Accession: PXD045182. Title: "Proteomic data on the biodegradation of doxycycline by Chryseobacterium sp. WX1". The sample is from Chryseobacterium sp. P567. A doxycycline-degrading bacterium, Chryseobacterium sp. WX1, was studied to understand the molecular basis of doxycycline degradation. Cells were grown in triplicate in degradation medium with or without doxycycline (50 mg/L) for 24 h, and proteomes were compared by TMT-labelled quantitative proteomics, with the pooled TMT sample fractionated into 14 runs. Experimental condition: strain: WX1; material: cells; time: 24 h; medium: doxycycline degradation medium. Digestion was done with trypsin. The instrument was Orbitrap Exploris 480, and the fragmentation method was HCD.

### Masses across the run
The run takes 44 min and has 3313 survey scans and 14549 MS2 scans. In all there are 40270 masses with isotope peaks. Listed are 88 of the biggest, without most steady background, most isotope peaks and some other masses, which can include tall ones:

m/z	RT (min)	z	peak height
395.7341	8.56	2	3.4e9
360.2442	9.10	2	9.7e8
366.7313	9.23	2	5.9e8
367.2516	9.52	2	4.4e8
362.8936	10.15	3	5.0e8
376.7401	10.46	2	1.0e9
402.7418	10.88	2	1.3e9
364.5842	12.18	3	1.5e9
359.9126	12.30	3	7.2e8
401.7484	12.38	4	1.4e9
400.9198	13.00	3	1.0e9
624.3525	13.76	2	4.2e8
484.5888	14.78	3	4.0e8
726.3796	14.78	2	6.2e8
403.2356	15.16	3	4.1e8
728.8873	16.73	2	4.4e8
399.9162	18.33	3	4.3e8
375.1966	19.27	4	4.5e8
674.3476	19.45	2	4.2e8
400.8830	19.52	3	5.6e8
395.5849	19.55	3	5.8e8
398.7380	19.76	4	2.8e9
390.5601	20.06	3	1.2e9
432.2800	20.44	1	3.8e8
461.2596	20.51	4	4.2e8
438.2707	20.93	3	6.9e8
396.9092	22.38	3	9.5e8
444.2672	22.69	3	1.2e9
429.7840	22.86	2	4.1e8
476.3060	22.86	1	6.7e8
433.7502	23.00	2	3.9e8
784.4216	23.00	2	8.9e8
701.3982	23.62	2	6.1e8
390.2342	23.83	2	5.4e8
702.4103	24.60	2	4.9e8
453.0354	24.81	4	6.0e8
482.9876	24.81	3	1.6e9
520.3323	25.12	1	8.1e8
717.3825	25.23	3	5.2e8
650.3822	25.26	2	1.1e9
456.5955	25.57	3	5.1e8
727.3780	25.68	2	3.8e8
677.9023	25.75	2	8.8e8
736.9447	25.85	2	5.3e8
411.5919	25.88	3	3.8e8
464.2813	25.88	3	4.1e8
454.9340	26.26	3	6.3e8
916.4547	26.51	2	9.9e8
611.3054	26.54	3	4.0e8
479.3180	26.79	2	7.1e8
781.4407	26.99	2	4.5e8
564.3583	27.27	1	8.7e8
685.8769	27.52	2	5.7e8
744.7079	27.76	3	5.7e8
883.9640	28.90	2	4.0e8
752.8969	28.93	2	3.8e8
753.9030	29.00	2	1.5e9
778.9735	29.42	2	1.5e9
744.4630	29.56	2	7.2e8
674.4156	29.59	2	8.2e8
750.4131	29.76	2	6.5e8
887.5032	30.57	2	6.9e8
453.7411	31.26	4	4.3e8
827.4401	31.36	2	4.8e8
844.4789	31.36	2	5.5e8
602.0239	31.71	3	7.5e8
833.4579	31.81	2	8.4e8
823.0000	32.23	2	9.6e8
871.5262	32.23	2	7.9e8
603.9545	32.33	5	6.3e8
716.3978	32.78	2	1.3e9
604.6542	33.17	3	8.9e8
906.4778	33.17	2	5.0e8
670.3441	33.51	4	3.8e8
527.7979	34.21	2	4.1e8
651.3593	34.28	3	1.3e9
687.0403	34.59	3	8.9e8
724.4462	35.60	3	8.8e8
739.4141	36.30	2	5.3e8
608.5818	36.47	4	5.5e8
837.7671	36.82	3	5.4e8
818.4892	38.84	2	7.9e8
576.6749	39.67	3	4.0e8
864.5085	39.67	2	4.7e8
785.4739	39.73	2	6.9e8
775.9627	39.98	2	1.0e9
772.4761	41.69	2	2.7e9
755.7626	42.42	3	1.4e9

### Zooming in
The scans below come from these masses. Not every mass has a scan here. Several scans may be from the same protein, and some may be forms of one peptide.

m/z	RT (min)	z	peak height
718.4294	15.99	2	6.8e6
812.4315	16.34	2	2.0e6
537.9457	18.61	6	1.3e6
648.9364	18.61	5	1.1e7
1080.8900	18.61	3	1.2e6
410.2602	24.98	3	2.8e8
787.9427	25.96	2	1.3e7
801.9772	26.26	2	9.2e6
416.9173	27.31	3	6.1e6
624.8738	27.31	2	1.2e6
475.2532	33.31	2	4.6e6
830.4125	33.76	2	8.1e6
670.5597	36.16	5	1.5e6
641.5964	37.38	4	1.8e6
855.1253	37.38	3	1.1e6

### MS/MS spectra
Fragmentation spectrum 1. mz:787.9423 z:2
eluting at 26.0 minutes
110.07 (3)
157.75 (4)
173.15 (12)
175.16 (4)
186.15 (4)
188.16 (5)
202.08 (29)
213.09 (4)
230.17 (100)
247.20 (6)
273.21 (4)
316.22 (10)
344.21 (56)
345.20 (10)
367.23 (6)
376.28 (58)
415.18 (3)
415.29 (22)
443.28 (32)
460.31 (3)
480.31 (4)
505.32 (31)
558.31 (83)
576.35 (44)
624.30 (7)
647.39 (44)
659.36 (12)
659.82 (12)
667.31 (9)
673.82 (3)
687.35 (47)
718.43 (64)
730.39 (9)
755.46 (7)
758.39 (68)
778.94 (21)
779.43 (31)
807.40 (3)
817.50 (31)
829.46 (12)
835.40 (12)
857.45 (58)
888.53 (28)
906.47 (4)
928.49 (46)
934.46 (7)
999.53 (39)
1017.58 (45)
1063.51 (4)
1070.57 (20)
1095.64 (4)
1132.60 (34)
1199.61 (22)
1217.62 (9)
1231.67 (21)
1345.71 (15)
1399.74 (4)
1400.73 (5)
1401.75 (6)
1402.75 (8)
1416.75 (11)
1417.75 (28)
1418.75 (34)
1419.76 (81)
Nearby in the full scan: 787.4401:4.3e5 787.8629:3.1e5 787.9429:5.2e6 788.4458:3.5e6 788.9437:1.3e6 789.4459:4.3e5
Top candidate: [TMT6plex]-NVDEAVAAAEK[TMT6plex]
Reliability: very high, 99%
Protein: Succinate--CoA ligase [ADP-forming] subunit beta (sucC, A0A411DKH7, Chryseobacterium indologenes)
Peak labels:
230.17,tag ion
316.22,a1
344.21,b1
376.28,y1
415.18,internal-VDEA
415.29,a2
443.28,b2
505.32,y2
558.31,b3
576.35,y3
647.39,y4
659.36,a4
687.35,b4
718.43,y5
730.39,a5
758.39,b5
778.94,parent-H2O²⁺
779.43,parent-NH3²⁺
817.50,y6
829.46,a6
857.45,b6
888.53,y7
928.49,b7
999.53,b8
1017.58,y8
1070.57,b9
1132.60,y9
1199.61,b10
1231.67,y10

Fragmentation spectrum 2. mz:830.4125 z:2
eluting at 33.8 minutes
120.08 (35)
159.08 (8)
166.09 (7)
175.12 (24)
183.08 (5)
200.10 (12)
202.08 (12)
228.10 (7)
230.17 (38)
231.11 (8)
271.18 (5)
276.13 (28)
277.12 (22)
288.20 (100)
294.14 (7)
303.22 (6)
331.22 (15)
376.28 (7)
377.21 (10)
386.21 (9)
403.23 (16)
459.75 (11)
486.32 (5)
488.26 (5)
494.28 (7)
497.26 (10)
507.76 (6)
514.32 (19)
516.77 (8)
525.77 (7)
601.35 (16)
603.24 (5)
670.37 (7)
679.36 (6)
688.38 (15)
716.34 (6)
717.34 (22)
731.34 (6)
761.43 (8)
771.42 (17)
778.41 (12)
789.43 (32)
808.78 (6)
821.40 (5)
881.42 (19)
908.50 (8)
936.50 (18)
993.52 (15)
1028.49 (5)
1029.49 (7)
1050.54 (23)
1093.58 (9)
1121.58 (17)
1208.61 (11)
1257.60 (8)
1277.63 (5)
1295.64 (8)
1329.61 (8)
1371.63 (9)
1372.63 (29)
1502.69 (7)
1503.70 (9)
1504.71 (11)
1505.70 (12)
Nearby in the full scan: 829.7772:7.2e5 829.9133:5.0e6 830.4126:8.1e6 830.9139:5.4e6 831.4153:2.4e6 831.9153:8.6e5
Top candidate: [TMT6plex]-GGGLSSTFGGASSAQF
Reliability: very high, 99%
Protein: Protein-export membrane protein SecG (secG, A0AAD0YZJ0, Chryseobacterium indologenes)
Peak labels:
120.08,immonium F
166.09,y1
230.17,tag ion
276.13,y2-H2O
277.12,y2-NH3
294.14,y2
486.32,a4
514.32,b4
601.35,b5
670.37,b6-H2O
688.38,b6
761.43,a7
771.42,b7-H2O
789.43,b7
821.40,parent-H2O²⁺
908.50,a8
936.50,b8
993.52,b9
1050.54,b10
1093.58,a11
1121.58,b11
1208.61,b12
1277.63,b13-H2O
1295.64,b13

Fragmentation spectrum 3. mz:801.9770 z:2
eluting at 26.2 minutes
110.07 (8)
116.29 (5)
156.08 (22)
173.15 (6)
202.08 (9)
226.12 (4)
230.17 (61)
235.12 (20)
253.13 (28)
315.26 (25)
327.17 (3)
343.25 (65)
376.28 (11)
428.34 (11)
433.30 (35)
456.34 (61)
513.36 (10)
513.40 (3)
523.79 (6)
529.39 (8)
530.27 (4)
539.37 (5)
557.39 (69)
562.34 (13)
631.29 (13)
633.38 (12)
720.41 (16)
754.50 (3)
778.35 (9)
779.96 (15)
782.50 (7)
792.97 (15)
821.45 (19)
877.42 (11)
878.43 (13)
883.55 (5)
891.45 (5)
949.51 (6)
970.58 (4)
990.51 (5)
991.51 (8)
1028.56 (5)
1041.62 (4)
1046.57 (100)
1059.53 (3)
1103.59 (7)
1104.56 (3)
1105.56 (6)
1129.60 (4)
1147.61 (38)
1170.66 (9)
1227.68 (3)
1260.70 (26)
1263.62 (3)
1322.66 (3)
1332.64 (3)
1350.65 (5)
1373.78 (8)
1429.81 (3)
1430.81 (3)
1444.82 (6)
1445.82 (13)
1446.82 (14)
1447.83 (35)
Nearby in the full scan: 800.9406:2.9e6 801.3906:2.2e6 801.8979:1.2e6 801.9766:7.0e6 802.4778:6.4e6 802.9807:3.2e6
Top candidate: [TMT6plex]-LITPQTSAEGK[TMT6plex]
Reliability: very high, 99%
Protein: Succinate--CoA ligase [ADP-forming] subunit beta (sucC, A0A411DKH7, Chryseobacterium indologenes)
Peak labels:
226.12,internal-PQ
230.17,tag ion
315.26,a1
327.17,internal-TPQ
343.25,b1
376.28,y1
428.34,a2
433.30,y2
456.34,b2
523.79,y8²⁺
529.39,a3
539.37,b3-H2O
557.39,b3
562.34,y3
633.38,y4
720.41,y5
754.50,a5
782.50,b5
792.97,parent-H2O²⁺
821.45,y6
883.55,b6
949.51,y7
970.58,b7
1028.56,y8-H2O
1041.62,b8
1046.57,y8
1129.60,y9-H2O
1147.61,y9
1170.66,b9
1227.68,b10
1260.70,y10

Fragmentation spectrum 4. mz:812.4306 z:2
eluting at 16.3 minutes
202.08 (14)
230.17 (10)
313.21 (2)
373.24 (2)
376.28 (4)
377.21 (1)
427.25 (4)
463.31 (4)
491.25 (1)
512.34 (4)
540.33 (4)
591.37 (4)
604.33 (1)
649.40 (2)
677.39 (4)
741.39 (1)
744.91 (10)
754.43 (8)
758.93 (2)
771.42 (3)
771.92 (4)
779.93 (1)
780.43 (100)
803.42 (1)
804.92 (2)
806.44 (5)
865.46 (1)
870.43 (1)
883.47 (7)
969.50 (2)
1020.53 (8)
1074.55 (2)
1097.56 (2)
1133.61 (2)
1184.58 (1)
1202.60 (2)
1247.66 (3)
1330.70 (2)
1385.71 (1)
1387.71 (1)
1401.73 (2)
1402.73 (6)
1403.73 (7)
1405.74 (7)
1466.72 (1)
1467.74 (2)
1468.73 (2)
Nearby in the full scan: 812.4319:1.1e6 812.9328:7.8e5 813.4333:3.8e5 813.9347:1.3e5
Top candidate: [TMT6plex]-M[Oxidation]NLHEYQSK[TMT6plex]
Reliability: very high, 99%
Protein: Succinate--CoA ligase [ADP-forming] subunit beta (sucC, A0A411DKH7, Chryseobacterium indologenes)
Peak labels:
230.17,tag ion
376.28,y1
377.21,b1
427.25,b2-CH4SO
463.31,y2
491.25,b2
540.33,b3-CH4SO
591.37,y3
604.33,b3
677.39,b4-CH4SO
741.39,b4
754.43,y4
780.43,parent-CH4SO²⁺
803.42,parent-H2O²⁺
806.44,b5-CH4SO
865.46,y5-H2O
870.43,b5
883.47,y5
969.50,b6-CH4SO
1020.53,y6
1097.56,b7-CH4SO
1133.61,y7
1184.58,b8-CH4SO
1247.66,y8

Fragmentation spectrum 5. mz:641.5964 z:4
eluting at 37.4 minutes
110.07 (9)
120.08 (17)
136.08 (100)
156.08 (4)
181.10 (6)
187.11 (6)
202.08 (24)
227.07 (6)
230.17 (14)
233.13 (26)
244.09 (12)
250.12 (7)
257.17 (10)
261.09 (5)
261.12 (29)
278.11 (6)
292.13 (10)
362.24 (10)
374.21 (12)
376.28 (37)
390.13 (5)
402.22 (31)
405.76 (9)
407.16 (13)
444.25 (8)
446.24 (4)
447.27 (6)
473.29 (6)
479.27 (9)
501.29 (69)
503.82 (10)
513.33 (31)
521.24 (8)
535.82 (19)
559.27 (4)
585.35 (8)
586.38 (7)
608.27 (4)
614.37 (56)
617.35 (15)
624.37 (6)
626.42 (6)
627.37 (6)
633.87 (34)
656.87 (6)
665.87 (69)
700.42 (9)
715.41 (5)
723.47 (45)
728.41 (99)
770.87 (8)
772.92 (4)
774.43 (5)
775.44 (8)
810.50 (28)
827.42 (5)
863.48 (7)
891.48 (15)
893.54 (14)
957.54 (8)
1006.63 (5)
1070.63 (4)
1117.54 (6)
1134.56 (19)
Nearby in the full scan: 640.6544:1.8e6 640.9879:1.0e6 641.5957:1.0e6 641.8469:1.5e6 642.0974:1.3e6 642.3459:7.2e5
Top candidate: [TMT6plex]-GDVLNYQDVPYLM[Oxidation]SPLHK[TMT6plex]
Reliability: very high, 99%
Protein: Cytochrome C biogenesis protein CcsB (EU348_22100, A0A411DTT0, Chryseobacterium indologenes)
Peak labels:
110.07,immonium H
136.08,immonium Y
230.17,tag ion
233.13,internal-PY-CO
244.09,internal-QD
250.12,internal-NY-CO
257.17,y2²⁺
261.12,internal-PY
278.11,internal-NY
292.13,internal-YQ
362.24,y4²⁺
374.21,internal-PYL
376.28,y1
402.22,b2
405.76,y5²⁺
407.16,internal-YQD
444.25,y9³⁺
447.27,y6-CH4SO²⁺
473.29,a3
479.27,y6²⁺
501.29,b3
503.82,y7-CH4SO²⁺
513.33,y2
521.24,internal-PYLM[Oxidation]
535.82,y7²⁺
585.35,y8-CH4SO²⁺
586.38,a4
608.27,internal-PYLM[Oxidation]S
614.37,b4
617.35,y8²⁺
626.42,y3
633.87,y9-CH4SO²⁺
656.87,y9-H2O²⁺
665.87,y9²⁺
700.42,a5
715.41,y10²⁺
723.47,y4
728.41,b5
772.92,y11²⁺
810.50,y5
863.48,a6
891.48,b6
893.54,y6-CH4SO
957.54,y6
1006.63,y7-CH4SO
1070.63,y7
1117.54,b8-NH3
1134.56,b8

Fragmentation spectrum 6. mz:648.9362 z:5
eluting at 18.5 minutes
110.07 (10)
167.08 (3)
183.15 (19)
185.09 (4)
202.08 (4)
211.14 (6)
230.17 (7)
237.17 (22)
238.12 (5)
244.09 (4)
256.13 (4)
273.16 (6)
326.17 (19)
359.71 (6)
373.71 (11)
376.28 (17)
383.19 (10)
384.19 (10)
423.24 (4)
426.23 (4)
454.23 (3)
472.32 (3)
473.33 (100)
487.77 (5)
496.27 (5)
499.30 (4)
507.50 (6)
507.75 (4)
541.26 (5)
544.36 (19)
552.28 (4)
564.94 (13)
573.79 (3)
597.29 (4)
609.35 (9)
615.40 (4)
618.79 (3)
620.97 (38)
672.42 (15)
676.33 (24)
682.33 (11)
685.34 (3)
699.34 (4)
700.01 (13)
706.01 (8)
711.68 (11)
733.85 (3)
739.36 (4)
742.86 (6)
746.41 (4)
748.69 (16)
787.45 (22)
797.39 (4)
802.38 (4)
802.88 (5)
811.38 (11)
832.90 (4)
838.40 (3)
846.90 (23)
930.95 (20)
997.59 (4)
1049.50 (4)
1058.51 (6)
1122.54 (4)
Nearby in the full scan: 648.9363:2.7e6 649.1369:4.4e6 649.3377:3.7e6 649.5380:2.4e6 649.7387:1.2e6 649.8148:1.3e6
Top candidate: [TMT6plex]-EHIHVEGDNHSHAPAPSAQPLDGAAPK[TMT6plex]
Reliability: very high, 99%
Protein: Cytochrome C biogenesis protein CcsB (EU348_22100, A0A411DTT0, Chryseobacterium indologenes)
Peak labels:
110.07,immonium H
167.08,internal-PS-H2O
183.15,internal-PL-CO
185.09,internal-PS
211.14,internal-PL
230.17,tag ion
237.17,y2²⁺
238.12,internal-APS-H2O
244.09,internal-DGA
256.13,internal-APS
326.17,internal-PLD
373.71,b4²⁺
376.28,y1
383.19,internal-PLDG
384.19,internal-PSAQ
423.24,b5²⁺
454.23,internal-QPLD
473.33,y2
487.77,b6²⁺
496.27,b2
499.30,y8²⁺
541.26,b12³⁺
544.36,y3
552.28,internal-PAPSAQ
564.94,b13³⁺
573.79,b8²⁺
597.29,b14³⁺
609.35,b3
615.40,y4
620.97,b15³⁺
672.42,y5
682.33,b17³⁺
699.34,b10²⁺
706.01,b18³⁺
733.85,b11-H2O²⁺
742.86,b11²⁺
746.41,b4
748.69,b19³⁺
787.45,y6
802.38,b12-H2O²⁺
802.88,b12-NH3²⁺
811.38,b12²⁺
838.40,b13-NH3²⁺
846.90,b13²⁺
930.95,b15²⁺
997.59,y8
1049.50,b18-H2O²⁺
1058.51,b18²⁺
1122.54,b19²⁺

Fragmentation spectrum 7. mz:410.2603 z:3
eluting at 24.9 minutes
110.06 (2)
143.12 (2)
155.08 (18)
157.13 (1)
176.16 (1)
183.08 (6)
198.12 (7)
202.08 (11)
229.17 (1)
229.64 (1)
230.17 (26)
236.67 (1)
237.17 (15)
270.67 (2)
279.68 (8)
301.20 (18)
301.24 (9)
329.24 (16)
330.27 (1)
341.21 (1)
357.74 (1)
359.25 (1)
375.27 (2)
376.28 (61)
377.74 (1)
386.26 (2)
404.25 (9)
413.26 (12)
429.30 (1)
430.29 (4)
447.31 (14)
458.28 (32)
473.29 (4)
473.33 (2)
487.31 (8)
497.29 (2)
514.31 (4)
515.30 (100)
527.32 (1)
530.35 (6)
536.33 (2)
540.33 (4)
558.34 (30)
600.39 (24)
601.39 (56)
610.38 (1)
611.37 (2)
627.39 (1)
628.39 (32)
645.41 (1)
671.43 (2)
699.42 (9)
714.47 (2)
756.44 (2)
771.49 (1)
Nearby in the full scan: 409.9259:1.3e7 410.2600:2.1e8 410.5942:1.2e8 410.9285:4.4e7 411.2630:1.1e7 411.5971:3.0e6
Top candidate: [TMT6plex]-VELQGPK[TMT6plex]
Reliability: moderate, 65%
Could also be: anything else (very low, 35%)
Protein: a variant or close relative of Cytochrome C biogenesis protein CcsB (EU348_22100, A0A411DTT0, Chryseobacterium indologenes), if the peptide is right
Peak labels:
230.17,tag ion
237.17,y2²⁺
301.24,a1
329.24,b1
359.25,y1-NH3
376.28,y1
377.74,y5-NH3²⁺
404.25,parent-H2O³⁺
430.29,a2
458.28,b2
473.33,y2
530.35,y3
671.43,a4
699.42,b4
756.44,b5
771.49,y5

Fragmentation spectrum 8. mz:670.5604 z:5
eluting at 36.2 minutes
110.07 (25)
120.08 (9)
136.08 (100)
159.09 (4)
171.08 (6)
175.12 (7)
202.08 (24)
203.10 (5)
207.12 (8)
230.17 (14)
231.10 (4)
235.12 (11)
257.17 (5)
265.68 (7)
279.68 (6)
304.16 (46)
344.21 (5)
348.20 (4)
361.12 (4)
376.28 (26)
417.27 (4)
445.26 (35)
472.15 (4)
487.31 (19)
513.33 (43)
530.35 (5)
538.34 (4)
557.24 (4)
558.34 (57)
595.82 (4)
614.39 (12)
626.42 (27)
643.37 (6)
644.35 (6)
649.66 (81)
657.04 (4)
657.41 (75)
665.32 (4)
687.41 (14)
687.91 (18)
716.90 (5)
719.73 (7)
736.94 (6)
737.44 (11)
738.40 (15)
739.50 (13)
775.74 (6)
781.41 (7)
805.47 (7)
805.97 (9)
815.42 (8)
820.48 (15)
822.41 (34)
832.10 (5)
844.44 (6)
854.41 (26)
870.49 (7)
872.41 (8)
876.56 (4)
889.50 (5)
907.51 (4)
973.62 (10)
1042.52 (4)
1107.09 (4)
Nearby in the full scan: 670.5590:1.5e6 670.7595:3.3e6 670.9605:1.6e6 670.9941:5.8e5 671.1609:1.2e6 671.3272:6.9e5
Top candidate: [TMT6plex]-NTIVYSTEGGMDIEHVAEVTPHLIHK[TMT6plex]
Reliability: very high, 99%
Protein: Succinate--CoA ligase [ADP-forming] subunit beta (sucC, A0A411DKH7, Chryseobacterium indologenes)
Peak labels:
110.07,immonium H
136.08,immonium Y
203.10,internal-TE-CO
207.12,internal-PH-CO
230.17,tag ion
231.10,internal-TE
235.12,internal-PH
257.17,y2²⁺
344.21,b1
348.20,internal-PHL
361.12,internal-GGMD
376.28,y1
417.27,a2
445.26,b2
487.31,y6²⁺
513.33,y2
530.35,a3
558.34,b3
626.42,y3
643.37,y9-NH3²⁺
657.41,b4
687.41,y10²⁺
687.91,y10²⁺ isotope
736.94,y11²⁺
739.50,y4
805.47,y12²⁺
805.97,y12²⁺ isotope
820.48,b5
876.56,y5
889.50,b6-H2O
907.51,b6
973.62,y6

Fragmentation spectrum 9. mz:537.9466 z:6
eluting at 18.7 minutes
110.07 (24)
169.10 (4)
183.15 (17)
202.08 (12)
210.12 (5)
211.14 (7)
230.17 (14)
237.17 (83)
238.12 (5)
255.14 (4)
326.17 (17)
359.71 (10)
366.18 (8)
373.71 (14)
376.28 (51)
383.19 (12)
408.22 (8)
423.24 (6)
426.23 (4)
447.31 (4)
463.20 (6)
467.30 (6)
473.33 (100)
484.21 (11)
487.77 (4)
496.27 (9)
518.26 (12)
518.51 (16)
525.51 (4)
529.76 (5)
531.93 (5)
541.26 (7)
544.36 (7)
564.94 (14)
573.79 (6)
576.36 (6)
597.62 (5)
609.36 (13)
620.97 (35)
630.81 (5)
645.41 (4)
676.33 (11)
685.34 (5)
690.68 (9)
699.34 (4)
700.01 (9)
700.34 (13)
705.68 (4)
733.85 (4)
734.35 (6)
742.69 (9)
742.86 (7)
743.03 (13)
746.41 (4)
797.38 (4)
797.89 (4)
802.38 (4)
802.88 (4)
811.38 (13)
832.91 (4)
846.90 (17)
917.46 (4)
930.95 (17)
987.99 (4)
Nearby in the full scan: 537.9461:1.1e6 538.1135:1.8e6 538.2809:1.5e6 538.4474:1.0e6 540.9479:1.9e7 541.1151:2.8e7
Compared with scan 6, this peptide measures about 18.01 Da lighter. Recurring here: scan 6's b13²⁺, b13³⁺, b15²⁺, b15³⁺, y1, y2, y2²⁺ and y3. Shifted by that mass, divided by the ion's charge: scan 6's b17³⁺ to 676.33, b18³⁺ to 700.01, b19³⁺ to 742.69.
Top candidate: [TMT6plex]-EHIHVEGDNHSHAPAPS[Dehydrated]AQPLDGAAPK[TMT6plex]
Reliability: low, 55%
Could also be: [TMT6plex]-EHIHVEGDNHSHAPAPSAQPLD[Dehydrated]GAAPK[TMT6plex] (very low, 25%); anything else (very low, 20%)
Same sequence; the site is what is uncertain.
Protein: Cytochrome C biogenesis protein CcsB (EU348_22100, A0A411DTT0, Chryseobacterium indologenes), if the peptide is right
Peak labels under the best match:
110.07,immonium H
169.10,internal-AP
183.15,internal-PL-CO
211.14,internal-PL
230.17,tag ion
237.17,y2²⁺
238.12,internal-APS[Dehydrated]
326.17,internal-PLD
366.18,internal-HVE
373.71,b4²⁺
376.28,y1
383.19,internal-PLDG
423.24,b5²⁺
473.33,y2
487.77,b6²⁺
496.27,b2
541.26,b12³⁺
544.36,y3
564.94,b13³⁺
573.79,b8²⁺
609.36,b3
620.97,b15³⁺
630.81,b9²⁺
676.33,b17³⁺
699.34,b10²⁺
700.01,b18³⁺
700.34,b18³⁺ isotope
733.85,b11-H2O²⁺
734.35,b11-H2O²⁺ isotope
742.69,b19³⁺
742.86,b11²⁺
743.03,b19³⁺ isotope
746.41,b4
802.38,b12-H2O²⁺
802.88,b12-NH3²⁺
811.38,b12²⁺
846.90,b13²⁺
930.95,b15²⁺

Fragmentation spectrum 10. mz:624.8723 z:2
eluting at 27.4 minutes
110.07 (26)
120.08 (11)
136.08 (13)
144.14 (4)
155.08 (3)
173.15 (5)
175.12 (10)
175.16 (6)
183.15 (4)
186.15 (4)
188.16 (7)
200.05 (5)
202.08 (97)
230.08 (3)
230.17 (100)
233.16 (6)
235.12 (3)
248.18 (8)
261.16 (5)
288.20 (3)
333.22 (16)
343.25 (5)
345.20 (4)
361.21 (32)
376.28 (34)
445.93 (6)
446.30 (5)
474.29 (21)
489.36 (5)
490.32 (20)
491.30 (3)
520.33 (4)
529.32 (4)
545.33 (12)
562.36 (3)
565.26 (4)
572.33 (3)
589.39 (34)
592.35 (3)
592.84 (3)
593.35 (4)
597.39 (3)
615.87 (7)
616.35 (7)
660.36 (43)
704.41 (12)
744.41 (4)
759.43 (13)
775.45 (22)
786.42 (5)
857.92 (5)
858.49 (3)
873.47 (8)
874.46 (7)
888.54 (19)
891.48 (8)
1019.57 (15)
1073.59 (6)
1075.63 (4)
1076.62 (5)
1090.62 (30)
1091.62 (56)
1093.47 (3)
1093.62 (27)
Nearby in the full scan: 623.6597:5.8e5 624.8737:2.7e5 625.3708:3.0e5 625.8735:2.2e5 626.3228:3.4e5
Top candidate: [TMT6plex]-MLADVNK[TMT6plex]
Reliability: high, 90%
Protein: Cytochrome C biogenesis protein CcsB (EU348_22100, A0A411DTT0, Chryseobacterium indologenes)
Peak labels:
230.17,tag ion
333.22,a1
361.21,b1
376.28,y1
446.30,a2
474.29,b2
490.32,y2
545.33,b3
589.39,y3
615.87,parent-H2O²⁺
616.35,parent-NH3²⁺
660.36,b4
704.41,y4
759.43,b5
775.45,y5
873.47,b6
888.54,y6

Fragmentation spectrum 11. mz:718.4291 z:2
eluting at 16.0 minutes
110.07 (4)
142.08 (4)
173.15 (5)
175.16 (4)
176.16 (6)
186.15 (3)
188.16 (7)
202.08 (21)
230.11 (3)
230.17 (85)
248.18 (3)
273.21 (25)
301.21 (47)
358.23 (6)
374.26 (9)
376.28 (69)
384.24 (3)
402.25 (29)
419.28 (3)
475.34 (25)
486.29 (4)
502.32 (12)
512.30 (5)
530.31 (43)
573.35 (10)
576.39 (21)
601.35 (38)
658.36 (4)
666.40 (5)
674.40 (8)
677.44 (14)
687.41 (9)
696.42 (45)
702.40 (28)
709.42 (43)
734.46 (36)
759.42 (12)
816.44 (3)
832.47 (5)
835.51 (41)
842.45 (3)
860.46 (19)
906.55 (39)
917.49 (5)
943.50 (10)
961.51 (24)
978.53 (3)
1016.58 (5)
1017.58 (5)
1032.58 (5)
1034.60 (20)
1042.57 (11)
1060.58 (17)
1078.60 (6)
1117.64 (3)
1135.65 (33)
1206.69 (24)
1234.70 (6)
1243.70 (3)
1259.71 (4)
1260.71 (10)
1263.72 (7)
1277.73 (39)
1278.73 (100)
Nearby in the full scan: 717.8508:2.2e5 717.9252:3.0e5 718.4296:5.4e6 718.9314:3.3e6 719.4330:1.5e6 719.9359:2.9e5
Top candidate: [TMT6plex]-ATQATGTTVK[TMT6plex]
Reliability: very high, 99%
Protein: Cytochrome C biogenesis protein CcsB (EU348_22100, A0A411DTT0, Chryseobacterium indologenes)
Peak labels:
230.11,internal-TQ
230.17,tag ion
273.21,a1
301.21,b1
374.26,a2
376.28,y1
384.24,b2-H2O
402.25,b2
475.34,y2
502.32,a3
512.30,b3-H2O
530.31,b3
573.35,a4
576.39,y3
601.35,b4
674.40,a5
677.44,y4
702.40,b5
709.42,parent-H2O²⁺
734.46,y5
759.42,b6
832.47,a7
835.51,y6
842.45,b7-H2O
860.46,b7
906.55,y7
943.50,b8-H2O
961.51,b8
1017.58,y8-NH3
1032.58,a9
1034.60,y8
1042.57,b9-H2O
1060.58,b9
1117.64,y9-H2O
1135.65,y9

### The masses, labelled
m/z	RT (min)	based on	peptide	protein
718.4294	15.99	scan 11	[TMT6plex]-ATQATGTTVK[TMT6plex]	Cytochrome C biogenesis protein CcsB (A0A411DTT0)
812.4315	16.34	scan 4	[TMT6plex]-M[Oxidation]NLHEYQSK[TMT6plex]	sucC
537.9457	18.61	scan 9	[TMT6plex]-EHIHVEGDNHSHAPAPS[Dehydrated]AQPLDGAAPK[TMT6plex] (uncertain)	Cytochrome C biogenesis protein CcsB (A0A411DTT0), if the peptide is right
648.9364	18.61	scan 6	[TMT6plex]-EHIHVEGDNHSHAPAPSAQPLDGAAPK[TMT6plex]	Cytochrome C biogenesis protein CcsB (A0A411DTT0)
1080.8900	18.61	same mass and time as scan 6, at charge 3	[TMT6plex]-EHIHVEGDNHSHAPAPSAQPLDGAAPK[TMT6plex]	Cytochrome C biogenesis protein CcsB (A0A411DTT0)
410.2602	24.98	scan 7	[TMT6plex]-VELQGPK[TMT6plex] (uncertain)	a variant or close relative of Cytochrome C biogenesis protein CcsB (A0A411DTT0), if the peptide is right
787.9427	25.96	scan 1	[TMT6plex]-NVDEAVAAAEK[TMT6plex]	sucC
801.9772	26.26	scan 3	[TMT6plex]-LITPQTSAEGK[TMT6plex]	sucC
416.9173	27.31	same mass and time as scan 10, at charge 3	[TMT6plex]-MLADVNK[TMT6plex]	Cytochrome C biogenesis protein CcsB (A0A411DTT0)
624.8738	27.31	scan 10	[TMT6plex]-MLADVNK[TMT6plex]	Cytochrome C biogenesis protein CcsB (A0A411DTT0)
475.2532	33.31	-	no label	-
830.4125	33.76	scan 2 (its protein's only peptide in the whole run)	[TMT6plex]-GGGLSSTFGGASSAQF	secG (rests on one peptide)
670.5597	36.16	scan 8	[TMT6plex]-NTIVYSTEGGMDIEHVAEVTPHLIHK[TMT6plex]	sucC
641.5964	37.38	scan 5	[TMT6plex]-GDVLNYQDVPYLM[Oxidation]SPLHK[TMT6plex]	Cytochrome C biogenesis protein CcsB (A0A411DTT0)
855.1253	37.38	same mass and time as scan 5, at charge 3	[TMT6plex]-GDVLNYQDVPYLM[Oxidation]SPLHK[TMT6plex]	Cytochrome C biogenesis protein CcsB (A0A411DTT0)

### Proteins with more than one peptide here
- Scans 1, 3, 4 and 8: 4 peptides of Succinate--CoA ligase [ADP-forming] subunit beta (sucC, A0A411DKH7, Chryseobacterium indologenes). These scans cover residues 1-9, 27-37, 85-95 and 130-155 of its 396 residues.
- Scans 5, 6, 10 and 11: 4 peptides of Cytochrome C biogenesis protein CcsB (EU348_22100, A0A411DTT0, Chryseobacterium indologenes). These scans cover residues 130-147, 246-255, 455-461 and 492-518 of its 1089 residues. Scans 7 and 9 may belong here too.